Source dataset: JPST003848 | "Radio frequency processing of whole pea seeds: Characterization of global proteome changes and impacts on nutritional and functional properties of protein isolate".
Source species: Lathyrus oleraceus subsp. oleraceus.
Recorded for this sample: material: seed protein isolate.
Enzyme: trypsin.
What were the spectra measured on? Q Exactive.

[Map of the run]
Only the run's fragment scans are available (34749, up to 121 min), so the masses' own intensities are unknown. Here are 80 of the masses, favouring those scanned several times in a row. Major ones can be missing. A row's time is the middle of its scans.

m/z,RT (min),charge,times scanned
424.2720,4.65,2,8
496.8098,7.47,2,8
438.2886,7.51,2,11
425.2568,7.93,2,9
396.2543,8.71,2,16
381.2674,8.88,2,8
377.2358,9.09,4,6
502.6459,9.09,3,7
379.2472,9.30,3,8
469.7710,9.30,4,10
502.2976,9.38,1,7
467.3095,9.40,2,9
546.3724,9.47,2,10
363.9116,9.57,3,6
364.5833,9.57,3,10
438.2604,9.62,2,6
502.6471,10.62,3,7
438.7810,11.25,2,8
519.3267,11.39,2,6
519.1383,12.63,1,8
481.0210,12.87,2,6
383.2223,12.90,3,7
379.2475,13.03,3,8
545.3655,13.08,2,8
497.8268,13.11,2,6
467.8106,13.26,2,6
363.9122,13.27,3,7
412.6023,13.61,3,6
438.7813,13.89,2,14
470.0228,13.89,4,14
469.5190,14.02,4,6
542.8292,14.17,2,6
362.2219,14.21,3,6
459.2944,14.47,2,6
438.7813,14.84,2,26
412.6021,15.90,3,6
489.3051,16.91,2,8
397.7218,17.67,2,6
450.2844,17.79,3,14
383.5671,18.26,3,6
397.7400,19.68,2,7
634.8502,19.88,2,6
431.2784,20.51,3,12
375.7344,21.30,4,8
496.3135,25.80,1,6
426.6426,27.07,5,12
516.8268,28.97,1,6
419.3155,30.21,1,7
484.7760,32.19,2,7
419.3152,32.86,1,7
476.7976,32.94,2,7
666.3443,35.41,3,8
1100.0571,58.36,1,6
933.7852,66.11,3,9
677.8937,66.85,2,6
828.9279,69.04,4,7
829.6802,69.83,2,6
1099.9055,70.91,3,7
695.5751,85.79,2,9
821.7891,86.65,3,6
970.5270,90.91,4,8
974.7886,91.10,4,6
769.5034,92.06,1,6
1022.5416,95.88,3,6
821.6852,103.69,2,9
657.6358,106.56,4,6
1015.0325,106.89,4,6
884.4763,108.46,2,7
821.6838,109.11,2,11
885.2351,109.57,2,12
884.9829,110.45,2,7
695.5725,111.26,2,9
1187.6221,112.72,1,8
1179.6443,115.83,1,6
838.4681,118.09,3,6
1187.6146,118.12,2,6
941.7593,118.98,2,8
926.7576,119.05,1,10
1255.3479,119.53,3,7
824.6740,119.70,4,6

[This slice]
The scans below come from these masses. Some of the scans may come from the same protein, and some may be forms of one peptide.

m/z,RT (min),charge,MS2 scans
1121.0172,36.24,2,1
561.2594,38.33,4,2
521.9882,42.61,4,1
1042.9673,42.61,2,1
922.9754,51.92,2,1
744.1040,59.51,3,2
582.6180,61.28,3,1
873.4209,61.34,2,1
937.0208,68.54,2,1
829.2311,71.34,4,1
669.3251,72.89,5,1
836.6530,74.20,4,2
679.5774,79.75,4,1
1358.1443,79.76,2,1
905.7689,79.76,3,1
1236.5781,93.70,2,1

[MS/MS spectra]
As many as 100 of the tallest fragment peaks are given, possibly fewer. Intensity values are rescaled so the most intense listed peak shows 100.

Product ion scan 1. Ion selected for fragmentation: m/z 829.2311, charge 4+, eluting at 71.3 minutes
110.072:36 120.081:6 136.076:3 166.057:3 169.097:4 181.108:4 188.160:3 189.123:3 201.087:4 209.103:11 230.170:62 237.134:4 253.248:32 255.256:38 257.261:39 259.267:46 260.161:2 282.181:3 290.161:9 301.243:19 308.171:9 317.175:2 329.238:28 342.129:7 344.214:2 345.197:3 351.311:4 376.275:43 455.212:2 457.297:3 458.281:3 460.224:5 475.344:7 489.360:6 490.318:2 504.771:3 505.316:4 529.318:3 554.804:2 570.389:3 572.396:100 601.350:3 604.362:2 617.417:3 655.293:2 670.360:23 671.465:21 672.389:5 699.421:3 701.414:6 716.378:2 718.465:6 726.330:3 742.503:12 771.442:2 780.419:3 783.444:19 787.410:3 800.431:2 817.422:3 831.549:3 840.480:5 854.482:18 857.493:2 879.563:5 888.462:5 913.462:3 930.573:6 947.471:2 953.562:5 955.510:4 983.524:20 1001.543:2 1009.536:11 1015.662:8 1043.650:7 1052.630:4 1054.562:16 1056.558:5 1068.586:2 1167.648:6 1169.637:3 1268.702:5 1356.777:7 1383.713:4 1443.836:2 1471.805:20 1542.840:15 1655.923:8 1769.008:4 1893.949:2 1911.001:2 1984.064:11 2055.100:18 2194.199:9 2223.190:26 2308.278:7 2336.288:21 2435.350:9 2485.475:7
Annotated peaks:
m/z 376.275: y1
m/z 475.344: y2
m/z 572.396: y3
m/z 671.465: y4
m/z 742.503: y5
m/z 879.563: y6
m/z 329.238: b1
m/z 670.360: b4
m/z 783.444: b5
m/z 854.482: b6
m/z 983.524: b7
m/z 1054.562: b8
m/z 1167.648: b9
m/z 1268.702: b10
m/z 1383.713: b11
m/z 1984.064: b14
m/z 2055.100: b15
m/z 2223.190: b17
m/z 2336.288: b18
m/z 2435.350: b19
m/z 301.243: a1
m/z 2308.278: a18
m/z 169.097: AP internal
m/z 181.108: HA-CO internal
m/z 201.087: AE internal
m/z 209.103: HA internal
m/z 237.134: VH internal
m/z 282.181: PAI internal
m/z 308.171: VHA internal
m/z 342.129: PED internal
m/z 455.212: PEDL internal
m/z 601.350: NK[TMT6plex]E internal
m/z 655.293: PEDLAE internal
m/z 672.389: NK[TMT6plex]EA internal
m/z 716.378: DNK[TMT6plex]E internal
m/z 110.072: imm. H
m/z 230.170: tag ion
Ranking:
#1 [TMT6plex]-VPEDLAEAITDNK[TMT6plex]EAPAIVHAVPVK[TMT6plex]	firm
Further peaks fit a co-eluting peptide: [TMT6plex]-DDLK[TMT6plex]LPTDDALLTQIK[TMT6plex], charge 3, m/z 829.49; its peaks: b2 460.224, y2 489.360, y3 617.417, y4 718.465, y5 831.549, b5 1043.650, b8 1356.777, b9 1471.805, b10 1542.840, b11 1655.923, b12 1769.008

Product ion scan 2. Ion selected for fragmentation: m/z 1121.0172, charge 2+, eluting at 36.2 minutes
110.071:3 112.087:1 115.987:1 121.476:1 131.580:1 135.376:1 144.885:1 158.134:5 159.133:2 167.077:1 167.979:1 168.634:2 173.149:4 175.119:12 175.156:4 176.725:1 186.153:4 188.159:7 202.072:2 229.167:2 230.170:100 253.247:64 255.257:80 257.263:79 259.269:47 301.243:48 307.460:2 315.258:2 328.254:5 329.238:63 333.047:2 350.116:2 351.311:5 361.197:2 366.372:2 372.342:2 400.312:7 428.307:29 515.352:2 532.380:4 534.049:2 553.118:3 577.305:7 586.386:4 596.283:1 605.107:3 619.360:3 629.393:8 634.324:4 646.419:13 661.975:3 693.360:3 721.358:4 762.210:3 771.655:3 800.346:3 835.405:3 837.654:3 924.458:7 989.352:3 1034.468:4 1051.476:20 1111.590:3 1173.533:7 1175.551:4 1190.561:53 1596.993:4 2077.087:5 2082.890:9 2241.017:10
Annotated peaks:
m/z 175.119: y1
m/z 532.380: y2
m/z 646.419: y3
m/z 924.458: y5
m/z 1190.561: y7
m/z 329.238: b1
m/z 428.307: b2
m/z 577.305: b3
m/z 634.324: b4
m/z 721.358: b5
m/z 835.405: b6
m/z 1051.476: b8
m/z 515.352: y2-NH3
m/z 629.393: y3-NH3
m/z 1173.533: y7-NH3
m/z 301.243: a1
m/z 400.312: a2
m/z 693.360: a5
m/z 2241.017: parent
m/z 110.071: imm. H
m/z 112.087: imm. R-NH3
m/z 230.170: tag ion
Ranking:
#1 [+229.1629]-VVC[+45.9877]GSNTDHEC[+45.9877]ENK[+229.1629]R	good

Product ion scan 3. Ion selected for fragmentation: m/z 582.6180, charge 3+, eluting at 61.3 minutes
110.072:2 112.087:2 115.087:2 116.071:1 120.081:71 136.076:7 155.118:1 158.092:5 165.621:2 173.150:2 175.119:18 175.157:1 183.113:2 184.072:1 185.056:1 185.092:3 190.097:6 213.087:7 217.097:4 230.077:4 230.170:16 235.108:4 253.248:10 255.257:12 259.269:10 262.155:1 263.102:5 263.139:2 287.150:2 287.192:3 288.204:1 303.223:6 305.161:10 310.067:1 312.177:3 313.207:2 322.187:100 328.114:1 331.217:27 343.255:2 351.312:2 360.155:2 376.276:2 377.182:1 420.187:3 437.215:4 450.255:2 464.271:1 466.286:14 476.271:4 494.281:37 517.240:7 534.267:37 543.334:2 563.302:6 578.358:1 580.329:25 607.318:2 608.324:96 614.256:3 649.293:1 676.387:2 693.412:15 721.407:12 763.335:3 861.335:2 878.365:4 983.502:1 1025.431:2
Annotated peaks:
m/z 175.119: y1
m/z 322.187: y2
m/z 437.215: y3
m/z 534.267: y4
m/z 649.293: y5
m/z 763.335: y6
m/z 878.365: y7
m/z 1025.431: y8
m/z 331.217: b1
m/z 494.281: b2
m/z 608.324: b3
m/z 721.407: b4
m/z 983.502: b6
m/z 158.092: y1-NH3
m/z 305.161: y2-NH3
m/z 420.187: y3-NH3
m/z 517.240: y4-NH3
m/z 861.335: y7-NH3
m/z 476.271: b2-H2O
m/z 303.223: a1
m/z 466.286: a2
m/z 580.329: a3
m/z 693.412: a4
m/z 185.092: DP-CO internal
m/z 213.087: DP internal
m/z 230.077: DN internal
m/z 235.108: FD-CO internal
m/z 263.102: FD internal
m/z 328.114: DPD internal
m/z 360.155: PDF internal
m/z 112.087: imm. R-NH3
m/z 120.081: imm. F
m/z 136.076: imm. Y
m/z 230.170: tag ion
Ranking:
#1 [TMT6plex]-TYNIFDNDPDFR	firm

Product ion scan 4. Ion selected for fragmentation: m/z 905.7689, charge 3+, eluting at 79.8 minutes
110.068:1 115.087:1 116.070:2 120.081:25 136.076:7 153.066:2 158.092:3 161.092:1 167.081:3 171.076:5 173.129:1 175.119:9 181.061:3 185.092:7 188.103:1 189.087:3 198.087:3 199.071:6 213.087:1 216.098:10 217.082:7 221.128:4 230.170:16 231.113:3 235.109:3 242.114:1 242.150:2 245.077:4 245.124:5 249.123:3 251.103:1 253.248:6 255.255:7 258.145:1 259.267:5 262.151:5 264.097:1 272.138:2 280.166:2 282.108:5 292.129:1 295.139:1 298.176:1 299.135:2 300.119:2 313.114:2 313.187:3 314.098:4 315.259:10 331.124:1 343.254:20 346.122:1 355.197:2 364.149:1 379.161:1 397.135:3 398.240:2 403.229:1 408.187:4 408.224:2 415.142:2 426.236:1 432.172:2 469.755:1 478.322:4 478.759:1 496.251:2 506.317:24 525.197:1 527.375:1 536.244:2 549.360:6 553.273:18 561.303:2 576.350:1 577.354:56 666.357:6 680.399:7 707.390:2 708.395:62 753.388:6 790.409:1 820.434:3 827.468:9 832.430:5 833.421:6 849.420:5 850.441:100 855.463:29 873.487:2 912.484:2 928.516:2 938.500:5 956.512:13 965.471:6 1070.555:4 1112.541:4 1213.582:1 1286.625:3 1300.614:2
Annotated peaks:
m/z 175.119: y1
m/z 262.151: y2
m/z 496.251: y4
m/z 553.273: y5
m/z 666.357: y6
m/z 753.388: y7
m/z 850.441: y8
m/z 965.471: y9
m/z 1112.541: y10
m/z 1213.582: y11
m/z 1300.614: y12
m/z 343.254: b1
m/z 506.317: b2
m/z 577.354: b3
m/z 708.395: b4
m/z 855.463: b5
m/z 956.512: b6
m/z 1070.555: b7
m/z 1286.625: b9
m/z 158.092: y1-NH3
m/z 245.124: y2-NH3
m/z 408.187: y3-NH3
m/z 536.244: y5-NH3
m/z 832.430: y8-H2O
m/z 833.421: y8-NH3
m/z 938.500: b6-H2O
m/z 315.259: a1
m/z 478.322: a2
m/z 549.360: a3
m/z 680.399: a4
m/z 827.468: a5
m/z 928.516: a6
m/z 161.092: ST-CO internal
m/z 167.081: PS-H2O internal
m/z 171.076: ST-H2O internal
m/z 185.092: PS internal
m/z 188.103: TN-CO internal
m/z 189.087: ST internal
m/z 198.087: TN-H2O internal
m/z 199.071: TD-H2O internal
m/z 213.087: DP internal
m/z 216.098: TN internal
m/z 217.082: TD internal
m/z 221.128: FT-CO internal
m/z 231.113: FT-H2O internal
m/z 235.109: YA internal
m/z 242.150: IGA internal
m/z 245.077: DE internal
m/z 249.123: FT internal
m/z 251.103: YS internal
m/z 258.145: SIG internal
m/z 280.166: PSI-H2O internal
m/z 282.108: DPS-H2O internal
m/z 292.129: GAY internal
m/z 298.176: PSI internal
m/z 300.119: DPS internal
m/z 313.114: NTD-H2O internal
m/z 331.124: NTD internal
m/z 346.122: TDE internal
m/z 355.197: PSIG internal
m/z 364.149: TFD internal
m/z 379.161: GAYS internal
m/z 426.236: PSIGA internal
m/z 432.172: TNTD internal
m/z 120.081: imm. F
m/z 136.076: imm. Y
m/z 230.170: tag ion
Ranking:
#1 [TMT6plex]-IYAMFTNTDESTFDPSIGAYSR	firm

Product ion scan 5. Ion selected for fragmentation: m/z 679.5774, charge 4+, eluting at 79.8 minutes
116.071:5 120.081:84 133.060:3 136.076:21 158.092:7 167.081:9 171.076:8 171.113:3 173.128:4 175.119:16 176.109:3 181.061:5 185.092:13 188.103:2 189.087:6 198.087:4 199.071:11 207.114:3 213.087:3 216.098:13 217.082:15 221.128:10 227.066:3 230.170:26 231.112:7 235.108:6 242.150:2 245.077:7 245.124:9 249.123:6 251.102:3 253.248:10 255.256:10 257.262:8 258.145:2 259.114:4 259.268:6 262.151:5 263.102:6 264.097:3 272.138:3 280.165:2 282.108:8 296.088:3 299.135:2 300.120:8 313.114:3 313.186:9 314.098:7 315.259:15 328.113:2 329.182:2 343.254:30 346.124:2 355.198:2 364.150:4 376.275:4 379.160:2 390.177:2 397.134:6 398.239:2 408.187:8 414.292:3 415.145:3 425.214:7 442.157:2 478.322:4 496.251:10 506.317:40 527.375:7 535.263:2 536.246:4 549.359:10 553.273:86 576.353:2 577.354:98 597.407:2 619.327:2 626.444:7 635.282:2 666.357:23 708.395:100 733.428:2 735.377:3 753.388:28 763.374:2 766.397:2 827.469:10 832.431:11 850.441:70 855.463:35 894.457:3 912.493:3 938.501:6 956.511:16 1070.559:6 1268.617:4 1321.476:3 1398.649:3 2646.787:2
Same neutral mass as scan 4, at another charge and at about the same time. Recurring here: that scan's b7, y1, y2, y4, y5, y6, y7 and y8.
Annotated peaks:
m/z 175.119: y1
m/z 262.151: y2
m/z 425.214: y3
m/z 496.251: y4
m/z 553.273: y5
m/z 666.357: y6
m/z 753.388: y7
m/z 850.441: y8
m/z 343.254: b1
m/z 506.317: b2
m/z 577.354: b3
m/z 708.395: b4
m/z 855.463: b5
m/z 956.511: b6
m/z 1070.559: b7
m/z 158.092: y1-NH3
m/z 245.124: y2-NH3
m/z 408.187: y3-NH3
m/z 535.263: y5-H2O
m/z 536.246: y5-NH3
m/z 735.377: y7-H2O
m/z 832.431: y8-H2O
m/z 938.501: b6-H2O
m/z 1268.617: b9-H2O
m/z 1398.649: b10-NH3
m/z 315.259: a1
m/z 478.322: a2
m/z 549.359: a3
m/z 827.469: a5
m/z 167.081: PS-H2O internal
m/z 171.076: ST-H2O internal
m/z 171.113: IG internal
m/z 185.092: PS internal
m/z 188.103: TN-CO internal
m/z 189.087: ST internal
m/z 198.087: TN-H2O internal
m/z 199.071: TD-H2O internal
m/z 207.114: YA-CO internal
m/z 213.087: DP internal
m/z 216.098: TN internal
m/z 217.082: TD internal
m/z 221.128: FT-CO internal
m/z 227.066: DE-H2O internal
m/z 231.112: FT-H2O internal
m/z 235.108: YA internal
m/z 242.150: IGA internal
m/z 245.077: DE internal
m/z 249.123: FT internal
m/z 251.102: YS internal
m/z 258.145: SIG internal
m/z 263.102: FD internal
m/z 282.108: DPS-H2O internal
m/z 300.120: DPS internal
m/z 328.113: TDE-H2O internal
m/z 329.182: SIGA internal
m/z 346.124: TDE internal
m/z 355.198: PSIG internal
m/z 364.150: TFD internal
m/z 379.160: GAYS internal
m/z 120.081: imm. F
m/z 136.076: imm. Y
m/z 230.170: tag ion
Ranking:
#1 [TMT6plex]-IYAMFTNTDESTFDPSIGAYSR	firm

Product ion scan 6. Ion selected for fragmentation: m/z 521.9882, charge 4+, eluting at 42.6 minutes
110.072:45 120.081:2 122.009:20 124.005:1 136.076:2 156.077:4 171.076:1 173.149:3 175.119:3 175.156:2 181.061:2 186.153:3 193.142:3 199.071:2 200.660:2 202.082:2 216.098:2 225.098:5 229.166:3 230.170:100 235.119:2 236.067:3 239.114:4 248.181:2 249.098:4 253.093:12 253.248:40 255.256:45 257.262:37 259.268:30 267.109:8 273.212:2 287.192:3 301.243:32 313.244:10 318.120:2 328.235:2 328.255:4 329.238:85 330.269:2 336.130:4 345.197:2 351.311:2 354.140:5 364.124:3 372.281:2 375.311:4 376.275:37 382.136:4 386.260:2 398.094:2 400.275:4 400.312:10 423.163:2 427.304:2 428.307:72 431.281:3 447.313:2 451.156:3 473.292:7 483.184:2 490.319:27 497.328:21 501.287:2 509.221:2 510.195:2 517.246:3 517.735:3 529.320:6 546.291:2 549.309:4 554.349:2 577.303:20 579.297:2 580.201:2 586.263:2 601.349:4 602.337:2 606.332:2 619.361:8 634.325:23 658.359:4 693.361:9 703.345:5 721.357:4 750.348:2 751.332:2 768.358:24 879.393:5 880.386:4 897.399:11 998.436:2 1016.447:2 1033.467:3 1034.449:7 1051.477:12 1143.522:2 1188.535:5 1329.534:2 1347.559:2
Compared with scan 2, this peptide measures about 156.10 Da lighter. Shared peaks include scan 2's b1, b2, b3, b4, b5 and b8. Shifted by that mass: scan 2's y2 to 376.275 (y1 here), y3 to 490.319 (y2 here), y5 to 768.358 (y4 here).
Annotated peaks:
m/z 376.275: y1
m/z 490.319: y2
m/z 619.361: y3
m/z 768.358: y4
m/z 897.399: y5
m/z 517.735: y6++
m/z 329.238: b1
m/z 428.307: b2
m/z 577.303: b3
m/z 634.325: b4
m/z 721.357: b5
m/z 1051.477: b8
m/z 1188.535: b9
m/z 473.292: y2-NH3
m/z 601.349: y3-H2O
m/z 602.337: y3-NH3
m/z 750.348: y4-H2O
m/z 751.332: y4-NH3
m/z 879.393: y5-H2O
m/z 1016.447: y6-H2O
m/z 509.221: y6-NH3++
m/z 1347.559: y9-NH3
m/z 703.345: b5-H2O
m/z 1033.467: b8-H2O
m/z 586.263: b9-NH3++
m/z 301.243: a1
m/z 400.312: a2
m/z 549.309: a3
m/z 606.332: a4
m/z 693.361: a5
m/z 202.082: SN internal
m/z 216.098: NT internal
m/z 225.098: DH-CO internal
m/z 239.114: HE-CO internal
m/z 249.098: HE-H2O internal
m/z 253.093: DH internal
m/z 267.109: HE internal
m/z 336.130: TDH-H2O internal
m/z 354.140: TDH internal
m/z 364.124: DHE-H2O internal
m/z 382.136: DHE internal
m/z 483.184: TDHE internal
m/z 110.072: imm. H
m/z 230.170: tag ion
Ranking:
#1 [+229.1629]-VVC[+45.9877]GSNTDHEC[+45.9877]ENK[+229.1629]	good

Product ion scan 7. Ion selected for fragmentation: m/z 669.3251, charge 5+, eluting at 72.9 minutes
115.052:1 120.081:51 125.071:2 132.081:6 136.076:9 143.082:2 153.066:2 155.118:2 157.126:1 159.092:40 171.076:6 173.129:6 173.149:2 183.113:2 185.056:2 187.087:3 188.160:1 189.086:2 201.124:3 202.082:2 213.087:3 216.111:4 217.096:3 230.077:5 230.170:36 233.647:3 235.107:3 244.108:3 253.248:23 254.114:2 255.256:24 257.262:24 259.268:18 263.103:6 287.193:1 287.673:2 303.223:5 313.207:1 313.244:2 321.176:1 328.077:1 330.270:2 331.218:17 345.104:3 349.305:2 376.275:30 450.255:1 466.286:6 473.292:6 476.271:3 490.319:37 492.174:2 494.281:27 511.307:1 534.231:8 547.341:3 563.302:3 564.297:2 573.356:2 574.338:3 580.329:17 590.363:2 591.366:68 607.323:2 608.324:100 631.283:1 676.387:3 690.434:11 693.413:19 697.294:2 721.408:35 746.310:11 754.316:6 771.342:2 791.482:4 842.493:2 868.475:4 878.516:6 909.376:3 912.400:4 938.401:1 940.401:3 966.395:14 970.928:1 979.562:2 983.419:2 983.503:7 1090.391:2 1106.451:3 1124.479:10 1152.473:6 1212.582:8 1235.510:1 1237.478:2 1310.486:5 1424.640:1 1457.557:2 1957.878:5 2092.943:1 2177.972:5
Against scan 3, this peptide measures about 1596.76 Da heavier. Recurring here: that scan's b1, b2, b3, b4 and b6.
Annotated peaks:
m/z 376.275: y1
m/z 490.319: y2
m/z 591.366: y3
m/z 690.434: y4
m/z 791.482: y5
m/z 878.516: y6
m/z 979.562: y7
m/z 331.218: b1
m/z 494.281: b2
m/z 608.324: b3
m/z 721.408: b4
m/z 868.475: b5
m/z 983.503: b6
m/z 1212.582: b8
m/z 1424.640: b10
m/z 1957.878: b14
m/z 2177.972: b16
m/z 473.292: y2-NH3
m/z 573.356: y3-H2O
m/z 574.338: y3-NH3
m/z 287.673: y3-NH3++
m/z 476.271: b2-H2O
m/z 970.928: b14-NH3++
m/z 303.223: a1
m/z 466.286: a2
m/z 580.329: a3
m/z 693.413: a4
m/z 171.076: TS-H2O internal
m/z 173.129: TV-CO internal
m/z 183.113: TV-H2O internal
m/z 189.086: TS internal
m/z 201.124: TV internal
m/z 202.082: DN-CO internal
m/z 213.087: DP internal
m/z 230.077: DN internal
m/z 235.107: FD-CO internal
m/z 244.108: GW internal
m/z 263.103: FD internal
m/z 345.104: DND internal
m/z 492.174: FDND internal
m/z 534.231: DFRD internal
m/z 631.283: PDFRD internal
m/z 746.310: PDFRDD internal
m/z 120.081: imm. F
m/z 136.076: imm. Y
m/z 159.092: imm. W
m/z 230.170: tag ion
Ranking:
#1 [TMT6plex]-TYNIFDNDPDFRDDYGWTSTVTNK[TMT6plex]	firm

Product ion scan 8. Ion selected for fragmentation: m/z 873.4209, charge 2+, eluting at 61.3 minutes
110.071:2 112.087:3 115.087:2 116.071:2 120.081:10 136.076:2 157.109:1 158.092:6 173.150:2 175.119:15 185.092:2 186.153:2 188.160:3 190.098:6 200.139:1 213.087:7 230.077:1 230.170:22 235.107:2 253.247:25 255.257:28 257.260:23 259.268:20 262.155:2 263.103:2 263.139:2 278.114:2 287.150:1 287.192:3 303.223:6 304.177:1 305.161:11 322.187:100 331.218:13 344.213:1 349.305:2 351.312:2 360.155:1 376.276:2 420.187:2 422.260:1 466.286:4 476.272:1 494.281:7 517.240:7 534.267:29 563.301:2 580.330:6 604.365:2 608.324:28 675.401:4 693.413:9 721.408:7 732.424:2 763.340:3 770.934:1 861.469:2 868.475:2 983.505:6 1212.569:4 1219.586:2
The same neutral mass as scan 3, at another charge and at about the same time. The peaks in common include scan 3's b2, b3, b4, b6, y1, y2, y4 and y6.
Annotated peaks:
m/z 175.119: y1
m/z 322.187: y2
m/z 534.267: y4
m/z 763.340: y6
m/z 331.218: b1
m/z 494.281: b2
m/z 608.324: b3
m/z 721.408: b4
m/z 868.475: b5
m/z 983.505: b6
m/z 1212.569: b8
m/z 157.109: y1-H2O
m/z 158.092: y1-NH3
m/z 304.177: y2-H2O
m/z 305.161: y2-NH3
m/z 420.187: y3-NH3
m/z 517.240: y4-NH3
m/z 476.272: b2-H2O
m/z 303.223: a1
m/z 466.286: a2
m/z 580.330: a3
m/z 693.413: a4
m/z 185.092: DP-CO internal
m/z 213.087: DP internal
m/z 230.077: DN internal
m/z 235.107: FD-CO internal
m/z 263.103: FD internal
m/z 278.114: YN internal
m/z 360.155: PDF internal
m/z 112.087: imm. R-NH3
m/z 120.081: imm. F
m/z 136.076: imm. Y
m/z 230.170: tag ion
Ranking:
#1 [TMT6plex]-TYNIFDNDPDFR	firm

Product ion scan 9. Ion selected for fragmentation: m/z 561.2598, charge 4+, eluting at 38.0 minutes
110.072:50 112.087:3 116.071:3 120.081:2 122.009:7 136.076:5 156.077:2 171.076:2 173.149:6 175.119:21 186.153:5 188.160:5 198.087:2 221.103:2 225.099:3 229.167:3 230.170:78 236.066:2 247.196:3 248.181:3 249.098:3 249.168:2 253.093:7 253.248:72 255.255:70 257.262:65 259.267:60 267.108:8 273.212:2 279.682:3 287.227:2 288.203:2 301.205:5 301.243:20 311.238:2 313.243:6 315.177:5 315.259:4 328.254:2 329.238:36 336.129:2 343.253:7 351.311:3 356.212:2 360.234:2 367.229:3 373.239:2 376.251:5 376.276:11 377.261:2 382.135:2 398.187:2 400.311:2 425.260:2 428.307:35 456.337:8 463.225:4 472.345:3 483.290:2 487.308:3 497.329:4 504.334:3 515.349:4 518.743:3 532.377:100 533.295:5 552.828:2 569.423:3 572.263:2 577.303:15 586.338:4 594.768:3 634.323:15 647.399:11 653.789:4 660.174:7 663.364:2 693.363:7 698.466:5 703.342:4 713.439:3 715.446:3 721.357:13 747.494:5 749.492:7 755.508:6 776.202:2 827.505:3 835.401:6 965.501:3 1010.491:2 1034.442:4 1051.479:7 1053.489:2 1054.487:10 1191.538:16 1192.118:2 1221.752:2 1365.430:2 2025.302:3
Relative to scan 2, this peptide measures about 0.99 Da heavier. The peaks in common include scan 2's b2, b3, b4, b5, b6, b8, y1 and y2. Shifted by that mass: scan 2's y3 to 647.399, y7 to 1191.538.
Annotated peaks:
m/z 175.119: y1
m/z 532.377: y2
m/z 647.399: y3
m/z 463.225: y5++
m/z 1054.487: y6
m/z 1191.538: y7
m/z 653.789: y8++
m/z 329.238: b1
m/z 428.307: b2
m/z 577.303: b3
m/z 634.323: b4
m/z 721.357: b5
m/z 835.401: b6
m/z 1051.479: b8
m/z 594.768: b9++
m/z 515.349: y2-NH3
m/z 518.743: y6-H2O++
m/z 703.342: b5-H2O
m/z 301.243: a1
m/z 400.311: a2
m/z 693.363: a5
m/z 382.135: DHE internal
m/z 110.072: imm. H
m/z 112.087: imm. R-NH3
m/z 230.170: tag ion
Ranking:
#1 [+229.1629]-VVC[+45.9877]GSNTDHEC[+45.9877]EN[+0.9840]K[+229.1629]R	good

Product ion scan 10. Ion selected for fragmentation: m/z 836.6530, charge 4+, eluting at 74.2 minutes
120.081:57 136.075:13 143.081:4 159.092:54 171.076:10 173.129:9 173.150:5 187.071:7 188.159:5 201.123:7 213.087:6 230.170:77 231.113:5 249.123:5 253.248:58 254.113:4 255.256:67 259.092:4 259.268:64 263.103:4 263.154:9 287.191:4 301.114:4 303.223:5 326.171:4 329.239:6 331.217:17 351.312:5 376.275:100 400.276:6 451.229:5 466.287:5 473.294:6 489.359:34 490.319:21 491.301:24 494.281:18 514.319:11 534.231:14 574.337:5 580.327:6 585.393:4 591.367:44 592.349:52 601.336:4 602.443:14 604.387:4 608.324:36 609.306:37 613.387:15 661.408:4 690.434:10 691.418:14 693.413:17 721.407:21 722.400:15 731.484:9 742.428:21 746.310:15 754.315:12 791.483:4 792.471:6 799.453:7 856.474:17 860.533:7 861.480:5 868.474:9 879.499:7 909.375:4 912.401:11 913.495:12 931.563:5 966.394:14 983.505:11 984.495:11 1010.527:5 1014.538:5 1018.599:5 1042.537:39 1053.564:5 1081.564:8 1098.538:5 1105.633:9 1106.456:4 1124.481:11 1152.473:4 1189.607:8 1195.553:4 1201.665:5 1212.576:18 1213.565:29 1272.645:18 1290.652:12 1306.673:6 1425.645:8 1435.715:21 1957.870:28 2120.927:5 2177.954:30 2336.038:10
Compared with scan 7, this peptide measures about 0.99 Da heavier. The peaks in common include that scan's b3, b4, b5, b6, b8, b14, b16 and y1. Moved by the same mass: scan 7's y2 to 491.301, y3 to 592.349, y4 to 691.418, y5 to 792.471, y6 to 879.499.
Annotated peaks:
m/z 376.275: y1
m/z 491.301: y2
m/z 592.349: y3
m/z 691.418: y4
m/z 792.471: y5
m/z 879.499: y6
m/z 1425.645: y22++
m/z 331.217: b1
m/z 494.281: b2
m/z 608.324: b3
m/z 721.407: b4
m/z 868.474: b5
m/z 983.505: b6
m/z 1212.576: b8
m/z 1957.870: b14
m/z 2120.927: b15
m/z 2177.954: b16
m/z 473.294: y2-H2O
m/z 574.337: y3-H2O
m/z 861.480: y6-H2O
m/z 1195.553: b8-NH3
m/z 303.223: a1
m/z 466.287: a2
m/z 580.327: a3
m/z 693.413: a4
m/z 534.231: DFRD internal
m/z 746.310: PDFRDD internal
m/z 120.081: imm. F
m/z 136.075: imm. Y
m/z 159.092: imm. W
m/z 230.170: tag ion
Ranking:
#1 [TMT6plex]-TYNIFDNDPDFRDDYGWTSTVTN[Deamidated]K[TMT6plex]	fair

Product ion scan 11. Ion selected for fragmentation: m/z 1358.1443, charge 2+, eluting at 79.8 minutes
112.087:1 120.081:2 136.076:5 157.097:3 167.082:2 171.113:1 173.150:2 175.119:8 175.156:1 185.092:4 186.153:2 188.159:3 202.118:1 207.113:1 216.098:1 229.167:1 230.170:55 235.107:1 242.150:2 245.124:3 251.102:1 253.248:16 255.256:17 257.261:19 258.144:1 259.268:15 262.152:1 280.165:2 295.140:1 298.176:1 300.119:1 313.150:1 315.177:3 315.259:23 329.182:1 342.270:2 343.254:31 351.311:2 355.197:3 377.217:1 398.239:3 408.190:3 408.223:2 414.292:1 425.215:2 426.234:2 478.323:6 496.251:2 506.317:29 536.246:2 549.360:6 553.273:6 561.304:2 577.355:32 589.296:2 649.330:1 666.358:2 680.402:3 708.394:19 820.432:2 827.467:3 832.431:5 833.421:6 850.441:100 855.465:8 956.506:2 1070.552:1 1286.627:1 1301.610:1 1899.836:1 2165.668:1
The same neutral mass as scan 5, at another charge and at about the same time. Recurring here: scan 5's b7, y1, y2, y3, y4, y5, y6 and y8.
Annotated peaks:
m/z 175.119: y1
m/z 262.152: y2
m/z 425.215: y3
m/z 496.251: y4
m/z 553.273: y5
m/z 666.358: y6
m/z 850.441: y8
m/z 343.254: b1
m/z 506.317: b2
m/z 577.355: b3
m/z 708.394: b4
m/z 855.465: b5
m/z 956.506: b6
m/z 1070.552: b7
m/z 1286.627: b9
m/z 245.124: y2-NH3
m/z 408.190: y3-NH3
m/z 536.246: y5-NH3
m/z 649.330: y6-NH3
m/z 832.431: y8-H2O
m/z 833.421: y8-NH3
m/z 315.259: a1
m/z 478.323: a2
m/z 549.360: a3
m/z 680.402: a4
m/z 827.467: a5
m/z 157.097: PS-CO internal
m/z 167.082: PS-H2O internal
m/z 171.113: IG internal
m/z 185.092: PS internal
m/z 207.113: YA-CO internal
m/z 216.098: TN internal
m/z 235.107: YA internal
m/z 242.150: IGA internal
m/z 251.102: YS internal
m/z 258.144: SIG internal
m/z 280.165: PSI-H2O internal
m/z 298.176: PSI internal
m/z 300.119: DPS internal
m/z 329.182: SIGA internal
m/z 355.197: PSIG internal
m/z 426.234: PSIGA internal
m/z 589.296: PSIGAY internal
m/z 112.087: imm. R-NH3
m/z 120.081: imm. F
m/z 136.076: imm. Y
m/z 230.170: tag ion
Ranking:
#1 [TMT6plex]-IYAMFTNTDESTFDPSIGAYSR	firm

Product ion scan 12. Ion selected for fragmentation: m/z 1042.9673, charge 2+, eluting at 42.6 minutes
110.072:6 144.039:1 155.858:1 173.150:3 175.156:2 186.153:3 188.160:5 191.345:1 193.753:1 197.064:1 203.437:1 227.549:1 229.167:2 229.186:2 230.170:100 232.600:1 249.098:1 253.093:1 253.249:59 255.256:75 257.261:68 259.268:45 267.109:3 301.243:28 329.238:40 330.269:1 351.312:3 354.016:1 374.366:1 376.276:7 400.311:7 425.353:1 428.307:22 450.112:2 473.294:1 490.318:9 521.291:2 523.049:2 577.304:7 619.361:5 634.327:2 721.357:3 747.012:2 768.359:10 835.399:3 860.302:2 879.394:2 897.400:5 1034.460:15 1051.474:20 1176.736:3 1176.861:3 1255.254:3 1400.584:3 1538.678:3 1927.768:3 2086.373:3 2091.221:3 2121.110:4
Same neutral mass as scan 6, in a different charge state and at about the same time. Recurring here: that scan's b4, b5, b8, y1, y2, y3, y4 and y5.
Annotated peaks:
m/z 376.276: y1
m/z 490.318: y2
m/z 619.361: y3
m/z 768.359: y4
m/z 897.400: y5
m/z 1034.460: y6
m/z 329.238: b1
m/z 428.307: b2
m/z 577.304: b3
m/z 634.327: b4
m/z 721.357: b5
m/z 835.399: b6
m/z 1051.474: b8
m/z 473.294: y2-NH3
m/z 879.394: y5-H2O
m/z 301.243: a1
m/z 400.311: a2
m/z 110.072: imm. H
m/z 230.170: tag ion
Ranking:
#1 [+229.1629]-VVC[+45.9877]GSNTDHEC[+45.9877]ENK[+229.1629]	good

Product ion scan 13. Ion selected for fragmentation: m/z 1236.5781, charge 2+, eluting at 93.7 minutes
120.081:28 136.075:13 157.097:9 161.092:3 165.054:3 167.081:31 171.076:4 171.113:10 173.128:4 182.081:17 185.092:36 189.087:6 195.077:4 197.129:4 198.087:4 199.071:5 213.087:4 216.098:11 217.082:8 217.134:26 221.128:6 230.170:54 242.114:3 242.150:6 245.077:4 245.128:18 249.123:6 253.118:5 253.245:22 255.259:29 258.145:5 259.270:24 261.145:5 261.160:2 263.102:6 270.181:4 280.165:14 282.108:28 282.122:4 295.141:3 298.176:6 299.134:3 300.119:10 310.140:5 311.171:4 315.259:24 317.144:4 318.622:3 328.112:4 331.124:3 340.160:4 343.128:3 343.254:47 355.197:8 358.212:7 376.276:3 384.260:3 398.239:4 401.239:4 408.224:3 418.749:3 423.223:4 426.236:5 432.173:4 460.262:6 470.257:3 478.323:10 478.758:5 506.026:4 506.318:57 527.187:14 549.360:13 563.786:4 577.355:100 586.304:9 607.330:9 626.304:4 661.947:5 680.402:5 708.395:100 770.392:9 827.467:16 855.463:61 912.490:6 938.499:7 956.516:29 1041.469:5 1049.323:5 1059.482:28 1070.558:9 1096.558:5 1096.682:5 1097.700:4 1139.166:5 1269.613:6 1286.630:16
Compared with scan 11, the neutral mass is about 243.13 Da lighter. Recurring here: that scan's b1, b2, b3, b4, b5, b6, b7 and b9. Shifted by that mass: scan 11's y3 to 182.081 (y1 here), y4 to 253.118 (y2 here), y5 to 310.140 (y3 here), y6 to 423.223 (y4 here).
Annotated peaks:
m/z 182.081: y1
m/z 253.118: y2
m/z 310.140: y3
m/z 423.223: y4
m/z 343.254: b1
m/z 506.318: b2
m/z 577.355: b3
m/z 708.395: b4
m/z 855.463: b5
m/z 956.516: b6
m/z 1070.558: b7
m/z 1286.630: b9
m/z 938.499: b6-H2O
m/z 1269.613: b9-NH3
m/z 315.259: a1
m/z 478.323: a2
m/z 549.360: a3
m/z 680.402: a4
m/z 827.467: a5
m/z 157.097: PS-CO internal
m/z 161.092: ST-CO internal
m/z 167.081: PS-H2O internal
m/z 171.076: ST-H2O internal
m/z 171.113: IG internal
m/z 185.092: PS internal
m/z 189.087: ST internal
m/z 198.087: TN-H2O internal
m/z 199.071: TD-H2O internal
m/z 213.087: DP internal
m/z 216.098: TN internal
m/z 217.082: TD internal
m/z 221.128: FT-CO internal
m/z 242.150: IGA internal
m/z 245.077: DE internal
m/z 249.123: FT internal
m/z 258.145: SIG internal
m/z 263.102: FD internal
m/z 280.165: PSI-H2O internal
m/z 282.108: DPS-H2O internal
m/z 298.176: PSI internal
m/z 299.134: TNT-H2O internal
m/z 300.119: DPS internal
m/z 317.144: TNT internal
m/z 331.124: NTD internal
m/z 355.197: PSIG internal
m/z 426.236: PSIGA internal
m/z 432.173: TNTD internal
m/z 120.081: imm. F
m/z 136.075: imm. Y
m/z 230.170: tag ion
Ranking:
#1 [TMT6plex]-IYAMFTNTDESTFDPSIGAY	firm

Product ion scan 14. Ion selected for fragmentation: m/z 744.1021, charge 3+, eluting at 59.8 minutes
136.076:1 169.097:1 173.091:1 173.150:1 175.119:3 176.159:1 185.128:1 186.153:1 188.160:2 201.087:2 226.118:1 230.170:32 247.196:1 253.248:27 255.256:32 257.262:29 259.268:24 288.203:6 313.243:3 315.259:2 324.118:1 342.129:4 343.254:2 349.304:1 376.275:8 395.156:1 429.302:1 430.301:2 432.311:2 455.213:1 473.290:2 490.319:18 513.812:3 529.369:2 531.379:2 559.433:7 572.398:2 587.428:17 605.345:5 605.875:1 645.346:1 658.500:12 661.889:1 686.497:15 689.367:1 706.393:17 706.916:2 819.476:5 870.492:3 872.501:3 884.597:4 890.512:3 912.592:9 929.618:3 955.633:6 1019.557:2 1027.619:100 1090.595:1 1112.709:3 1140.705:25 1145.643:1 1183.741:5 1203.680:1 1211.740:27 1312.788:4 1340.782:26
Annotated peaks:
m/z 376.275: y1
m/z 490.319: y2
m/z 605.345: y3
m/z 706.393: y4
m/z 819.476: y5
m/z 890.512: y6
m/z 1019.557: y7
m/z 1090.595: y8
m/z 1203.680: y9
m/z 587.428: b1
m/z 686.497: b2
m/z 912.592: b4
m/z 1027.619: b5
m/z 1140.705: b6
m/z 1211.740: b7
m/z 1340.782: b8
m/z 473.290: y2-NH3
m/z 689.367: y4-NH3
m/z 872.501: y6-H2O
m/z 661.889: b8-H2O++
m/z 559.433: a1
m/z 658.500: a2
m/z 884.597: a4
m/z 1112.709: a6
m/z 1183.741: a7
m/z 1312.788: a8
m/z 173.091: AE-CO internal
m/z 185.128: LA internal
m/z 201.087: AE internal
m/z 324.118: PED-H2O internal
m/z 342.129: PED internal
m/z 455.213: PEDL internal
m/z 230.170: tag ion
Ranking:
#1 [TMT6plex]-K[TMT6plex]VPEDLAEAITDNK[TMT6plex]	firm

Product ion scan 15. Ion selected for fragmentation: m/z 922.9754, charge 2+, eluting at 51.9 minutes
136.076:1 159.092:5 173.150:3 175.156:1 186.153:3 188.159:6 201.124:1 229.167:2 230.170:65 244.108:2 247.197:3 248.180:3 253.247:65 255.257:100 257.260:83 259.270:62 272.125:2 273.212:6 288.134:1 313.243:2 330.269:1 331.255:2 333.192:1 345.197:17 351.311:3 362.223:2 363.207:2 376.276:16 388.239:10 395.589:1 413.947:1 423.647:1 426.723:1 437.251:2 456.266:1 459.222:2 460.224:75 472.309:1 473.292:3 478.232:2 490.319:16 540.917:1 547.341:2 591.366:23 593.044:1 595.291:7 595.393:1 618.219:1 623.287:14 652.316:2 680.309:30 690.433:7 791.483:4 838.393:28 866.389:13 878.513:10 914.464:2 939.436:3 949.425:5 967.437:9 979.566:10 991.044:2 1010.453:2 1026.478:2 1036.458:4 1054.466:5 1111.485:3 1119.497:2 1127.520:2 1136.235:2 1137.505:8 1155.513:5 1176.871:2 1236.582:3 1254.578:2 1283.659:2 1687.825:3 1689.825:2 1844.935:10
Relative to scan 7, the neutral mass is about 1497.65 Da lighter. Shared peaks include that scan's y1, y2, y3, y4, y5, y6 and y7. Shifted by that mass: that scan's b14 to 460.224 (b2 here), b16 to 680.309 (b4 here).
Annotated peaks:
m/z 376.276: y1
m/z 490.319: y2
m/z 591.366: y3
m/z 690.433: y4
m/z 791.483: y5
m/z 878.513: y6
m/z 979.566: y7
m/z 345.197: b1
m/z 460.224: b2
m/z 623.287: b3
m/z 680.309: b4
m/z 866.389: b5
m/z 967.437: b6
m/z 1054.466: b7
m/z 1155.513: b8
m/z 1254.578: b9
m/z 472.309: y2-H2O
m/z 473.292: y2-NH3
m/z 949.425: b6-H2O
m/z 1036.458: b7-H2O
m/z 1137.505: b8-H2O
m/z 1236.582: b9-H2O
m/z 595.291: a3
m/z 652.316: a4
m/z 838.393: a5
m/z 939.436: a6
m/z 1026.478: a7
m/z 1127.520: a8
m/z 914.464: parent-NH3++
m/z 1844.935: parent
m/z 136.076: imm. Y
m/z 159.092: imm. W
m/z 230.170: tag ion
Ranking:
#1 [TMT6plex]-DDYGWTSTVTNK[TMT6plex]	firm

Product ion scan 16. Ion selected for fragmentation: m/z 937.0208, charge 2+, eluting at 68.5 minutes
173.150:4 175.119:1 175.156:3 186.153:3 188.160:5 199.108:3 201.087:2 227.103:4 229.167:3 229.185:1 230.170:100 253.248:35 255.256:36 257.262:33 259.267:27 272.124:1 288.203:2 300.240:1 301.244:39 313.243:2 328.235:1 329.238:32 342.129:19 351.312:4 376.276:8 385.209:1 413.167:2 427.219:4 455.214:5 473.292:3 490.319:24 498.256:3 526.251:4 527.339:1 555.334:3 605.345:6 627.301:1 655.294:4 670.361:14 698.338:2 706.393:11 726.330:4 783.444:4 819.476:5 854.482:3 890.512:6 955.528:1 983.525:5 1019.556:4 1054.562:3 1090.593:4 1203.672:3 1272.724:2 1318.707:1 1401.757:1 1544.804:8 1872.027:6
Against scan 14, the neutral mass is about 357.26 Da lighter. Shared peaks include that scan's y2, y3, y4, y5, y6, y7, y8 and y9. Moved by the same mass: that scan's b2 to 329.238 (b1 here), b4 to 555.334 (b3 here), b5 to 670.361 (b4 here), b6 to 783.444 (b5 here), b7 to 854.482 (b6 here).
Annotated peaks:
m/z 376.276: y1
m/z 490.319: y2
m/z 605.345: y3
m/z 706.393: y4
m/z 819.476: y5
m/z 890.512: y6
m/z 1019.556: y7
m/z 1090.593: y8
m/z 1203.672: y9
m/z 1318.707: y10
m/z 1544.804: y12
m/z 329.238: b1
m/z 555.334: b3
m/z 670.361: b4
m/z 783.444: b5
m/z 854.482: b6
m/z 983.525: b7
m/z 1054.562: b8
m/z 473.292: y2-NH3
m/z 301.244: a1
m/z 527.339: a3
m/z 955.528: a7
m/z 272.124: AEA internal
m/z 342.129: PED internal
m/z 385.209: LAEA internal
m/z 455.214: PEDL internal
m/z 526.251: PEDLA internal
m/z 655.294: PEDLAE internal
m/z 230.170: tag ion
Ranking:
#1 [TMT6plex]-VPEDLAEAITDNK[TMT6plex]	firm

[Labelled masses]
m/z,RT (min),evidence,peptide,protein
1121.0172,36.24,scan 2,[+229.1629]-VVC[+45.9877]GSNTDHEC[+45.9877]ENK[+229.1629]R,Cupin type-1 domain-containing protein (A0A9D5BCZ9)
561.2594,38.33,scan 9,[+229.1629]-VVC[+45.9877]GSNTDHEC[+45.9877]EN[+0.9840]K[+229.1629]R,Cupin type-1 domain-containing protein (A0A9D5BCZ9)
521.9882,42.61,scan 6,[+229.1629]-VVC[+45.9877]GSNTDHEC[+45.9877]ENK[+229.1629],Cupin type-1 domain-containing protein (A0A9D5BCZ9)
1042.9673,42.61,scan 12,[+229.1629]-VVC[+45.9877]GSNTDHEC[+45.9877]ENK[+229.1629],Cupin type-1 domain-containing protein (A0A9D5BCZ9)
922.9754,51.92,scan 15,[TMT6plex]-DDYGWTSTVTNK[TMT6plex],Cupin type-1 domain-containing protein (A0A9D5BCZ9)
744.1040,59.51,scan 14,[TMT6plex]-K[TMT6plex]VPEDLAEAITDNK[TMT6plex],Cupin type-1 domain-containing protein (A0A9D5BCZ9)
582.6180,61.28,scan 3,[TMT6plex]-TYNIFDNDPDFR,Cupin type-1 domain-containing protein (A0A9D5BCZ9)
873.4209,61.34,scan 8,[TMT6plex]-TYNIFDNDPDFR,Cupin type-1 domain-containing protein (A0A9D5BCZ9)
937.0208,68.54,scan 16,[TMT6plex]-VPEDLAEAITDNK[TMT6plex],Cupin type-1 domain-containing protein (A0A9D5BCZ9)
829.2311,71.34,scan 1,[TMT6plex]-VPEDLAEAITDNK[TMT6plex]EAPAIVHAVPVK[TMT6plex],Cupin type-1 domain-containing protein (A0A9D5BCZ9)
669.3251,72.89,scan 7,[TMT6plex]-TYNIFDNDPDFRDDYGWTSTVTNK[TMT6plex],Cupin type-1 domain-containing protein (A0A9D5BCZ9)
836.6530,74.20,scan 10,[TMT6plex]-TYNIFDNDPDFRDDYGWTSTVTN[Deamidated]K[TMT6plex] (uncertain),"Cupin type-1 domain-containing protein (A0A9D5BCZ9), if the peptide is right"
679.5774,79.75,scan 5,[TMT6plex]-IYAMFTNTDESTFDPSIGAYSR,Cupin type-1 domain-containing protein (A0A9D5BCZ9)
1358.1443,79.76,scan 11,[TMT6plex]-IYAMFTNTDESTFDPSIGAYSR,Cupin type-1 domain-containing protein (A0A9D5BCZ9)
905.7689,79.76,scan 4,[TMT6plex]-IYAMFTNTDESTFDPSIGAYSR,Cupin type-1 domain-containing protein (A0A9D5BCZ9)
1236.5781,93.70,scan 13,[TMT6plex]-IYAMFTNTDESTFDPSIGAY,Cupin type-1 domain-containing protein (A0A9D5BCZ9)

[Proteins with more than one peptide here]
- Scans 1, 2, 3, 4, 5, 6, 7, 8, 9, 11, 12, 13, 14, 15 and 16: 10 peptides of Cupin type-1 domain-containing protein (KIW84_024656, A0A9D5BCZ9). These scans cover residues 152-173, 191-216, 244-267 and 313-327 of its 822 residues. Scan 10 may belong here too.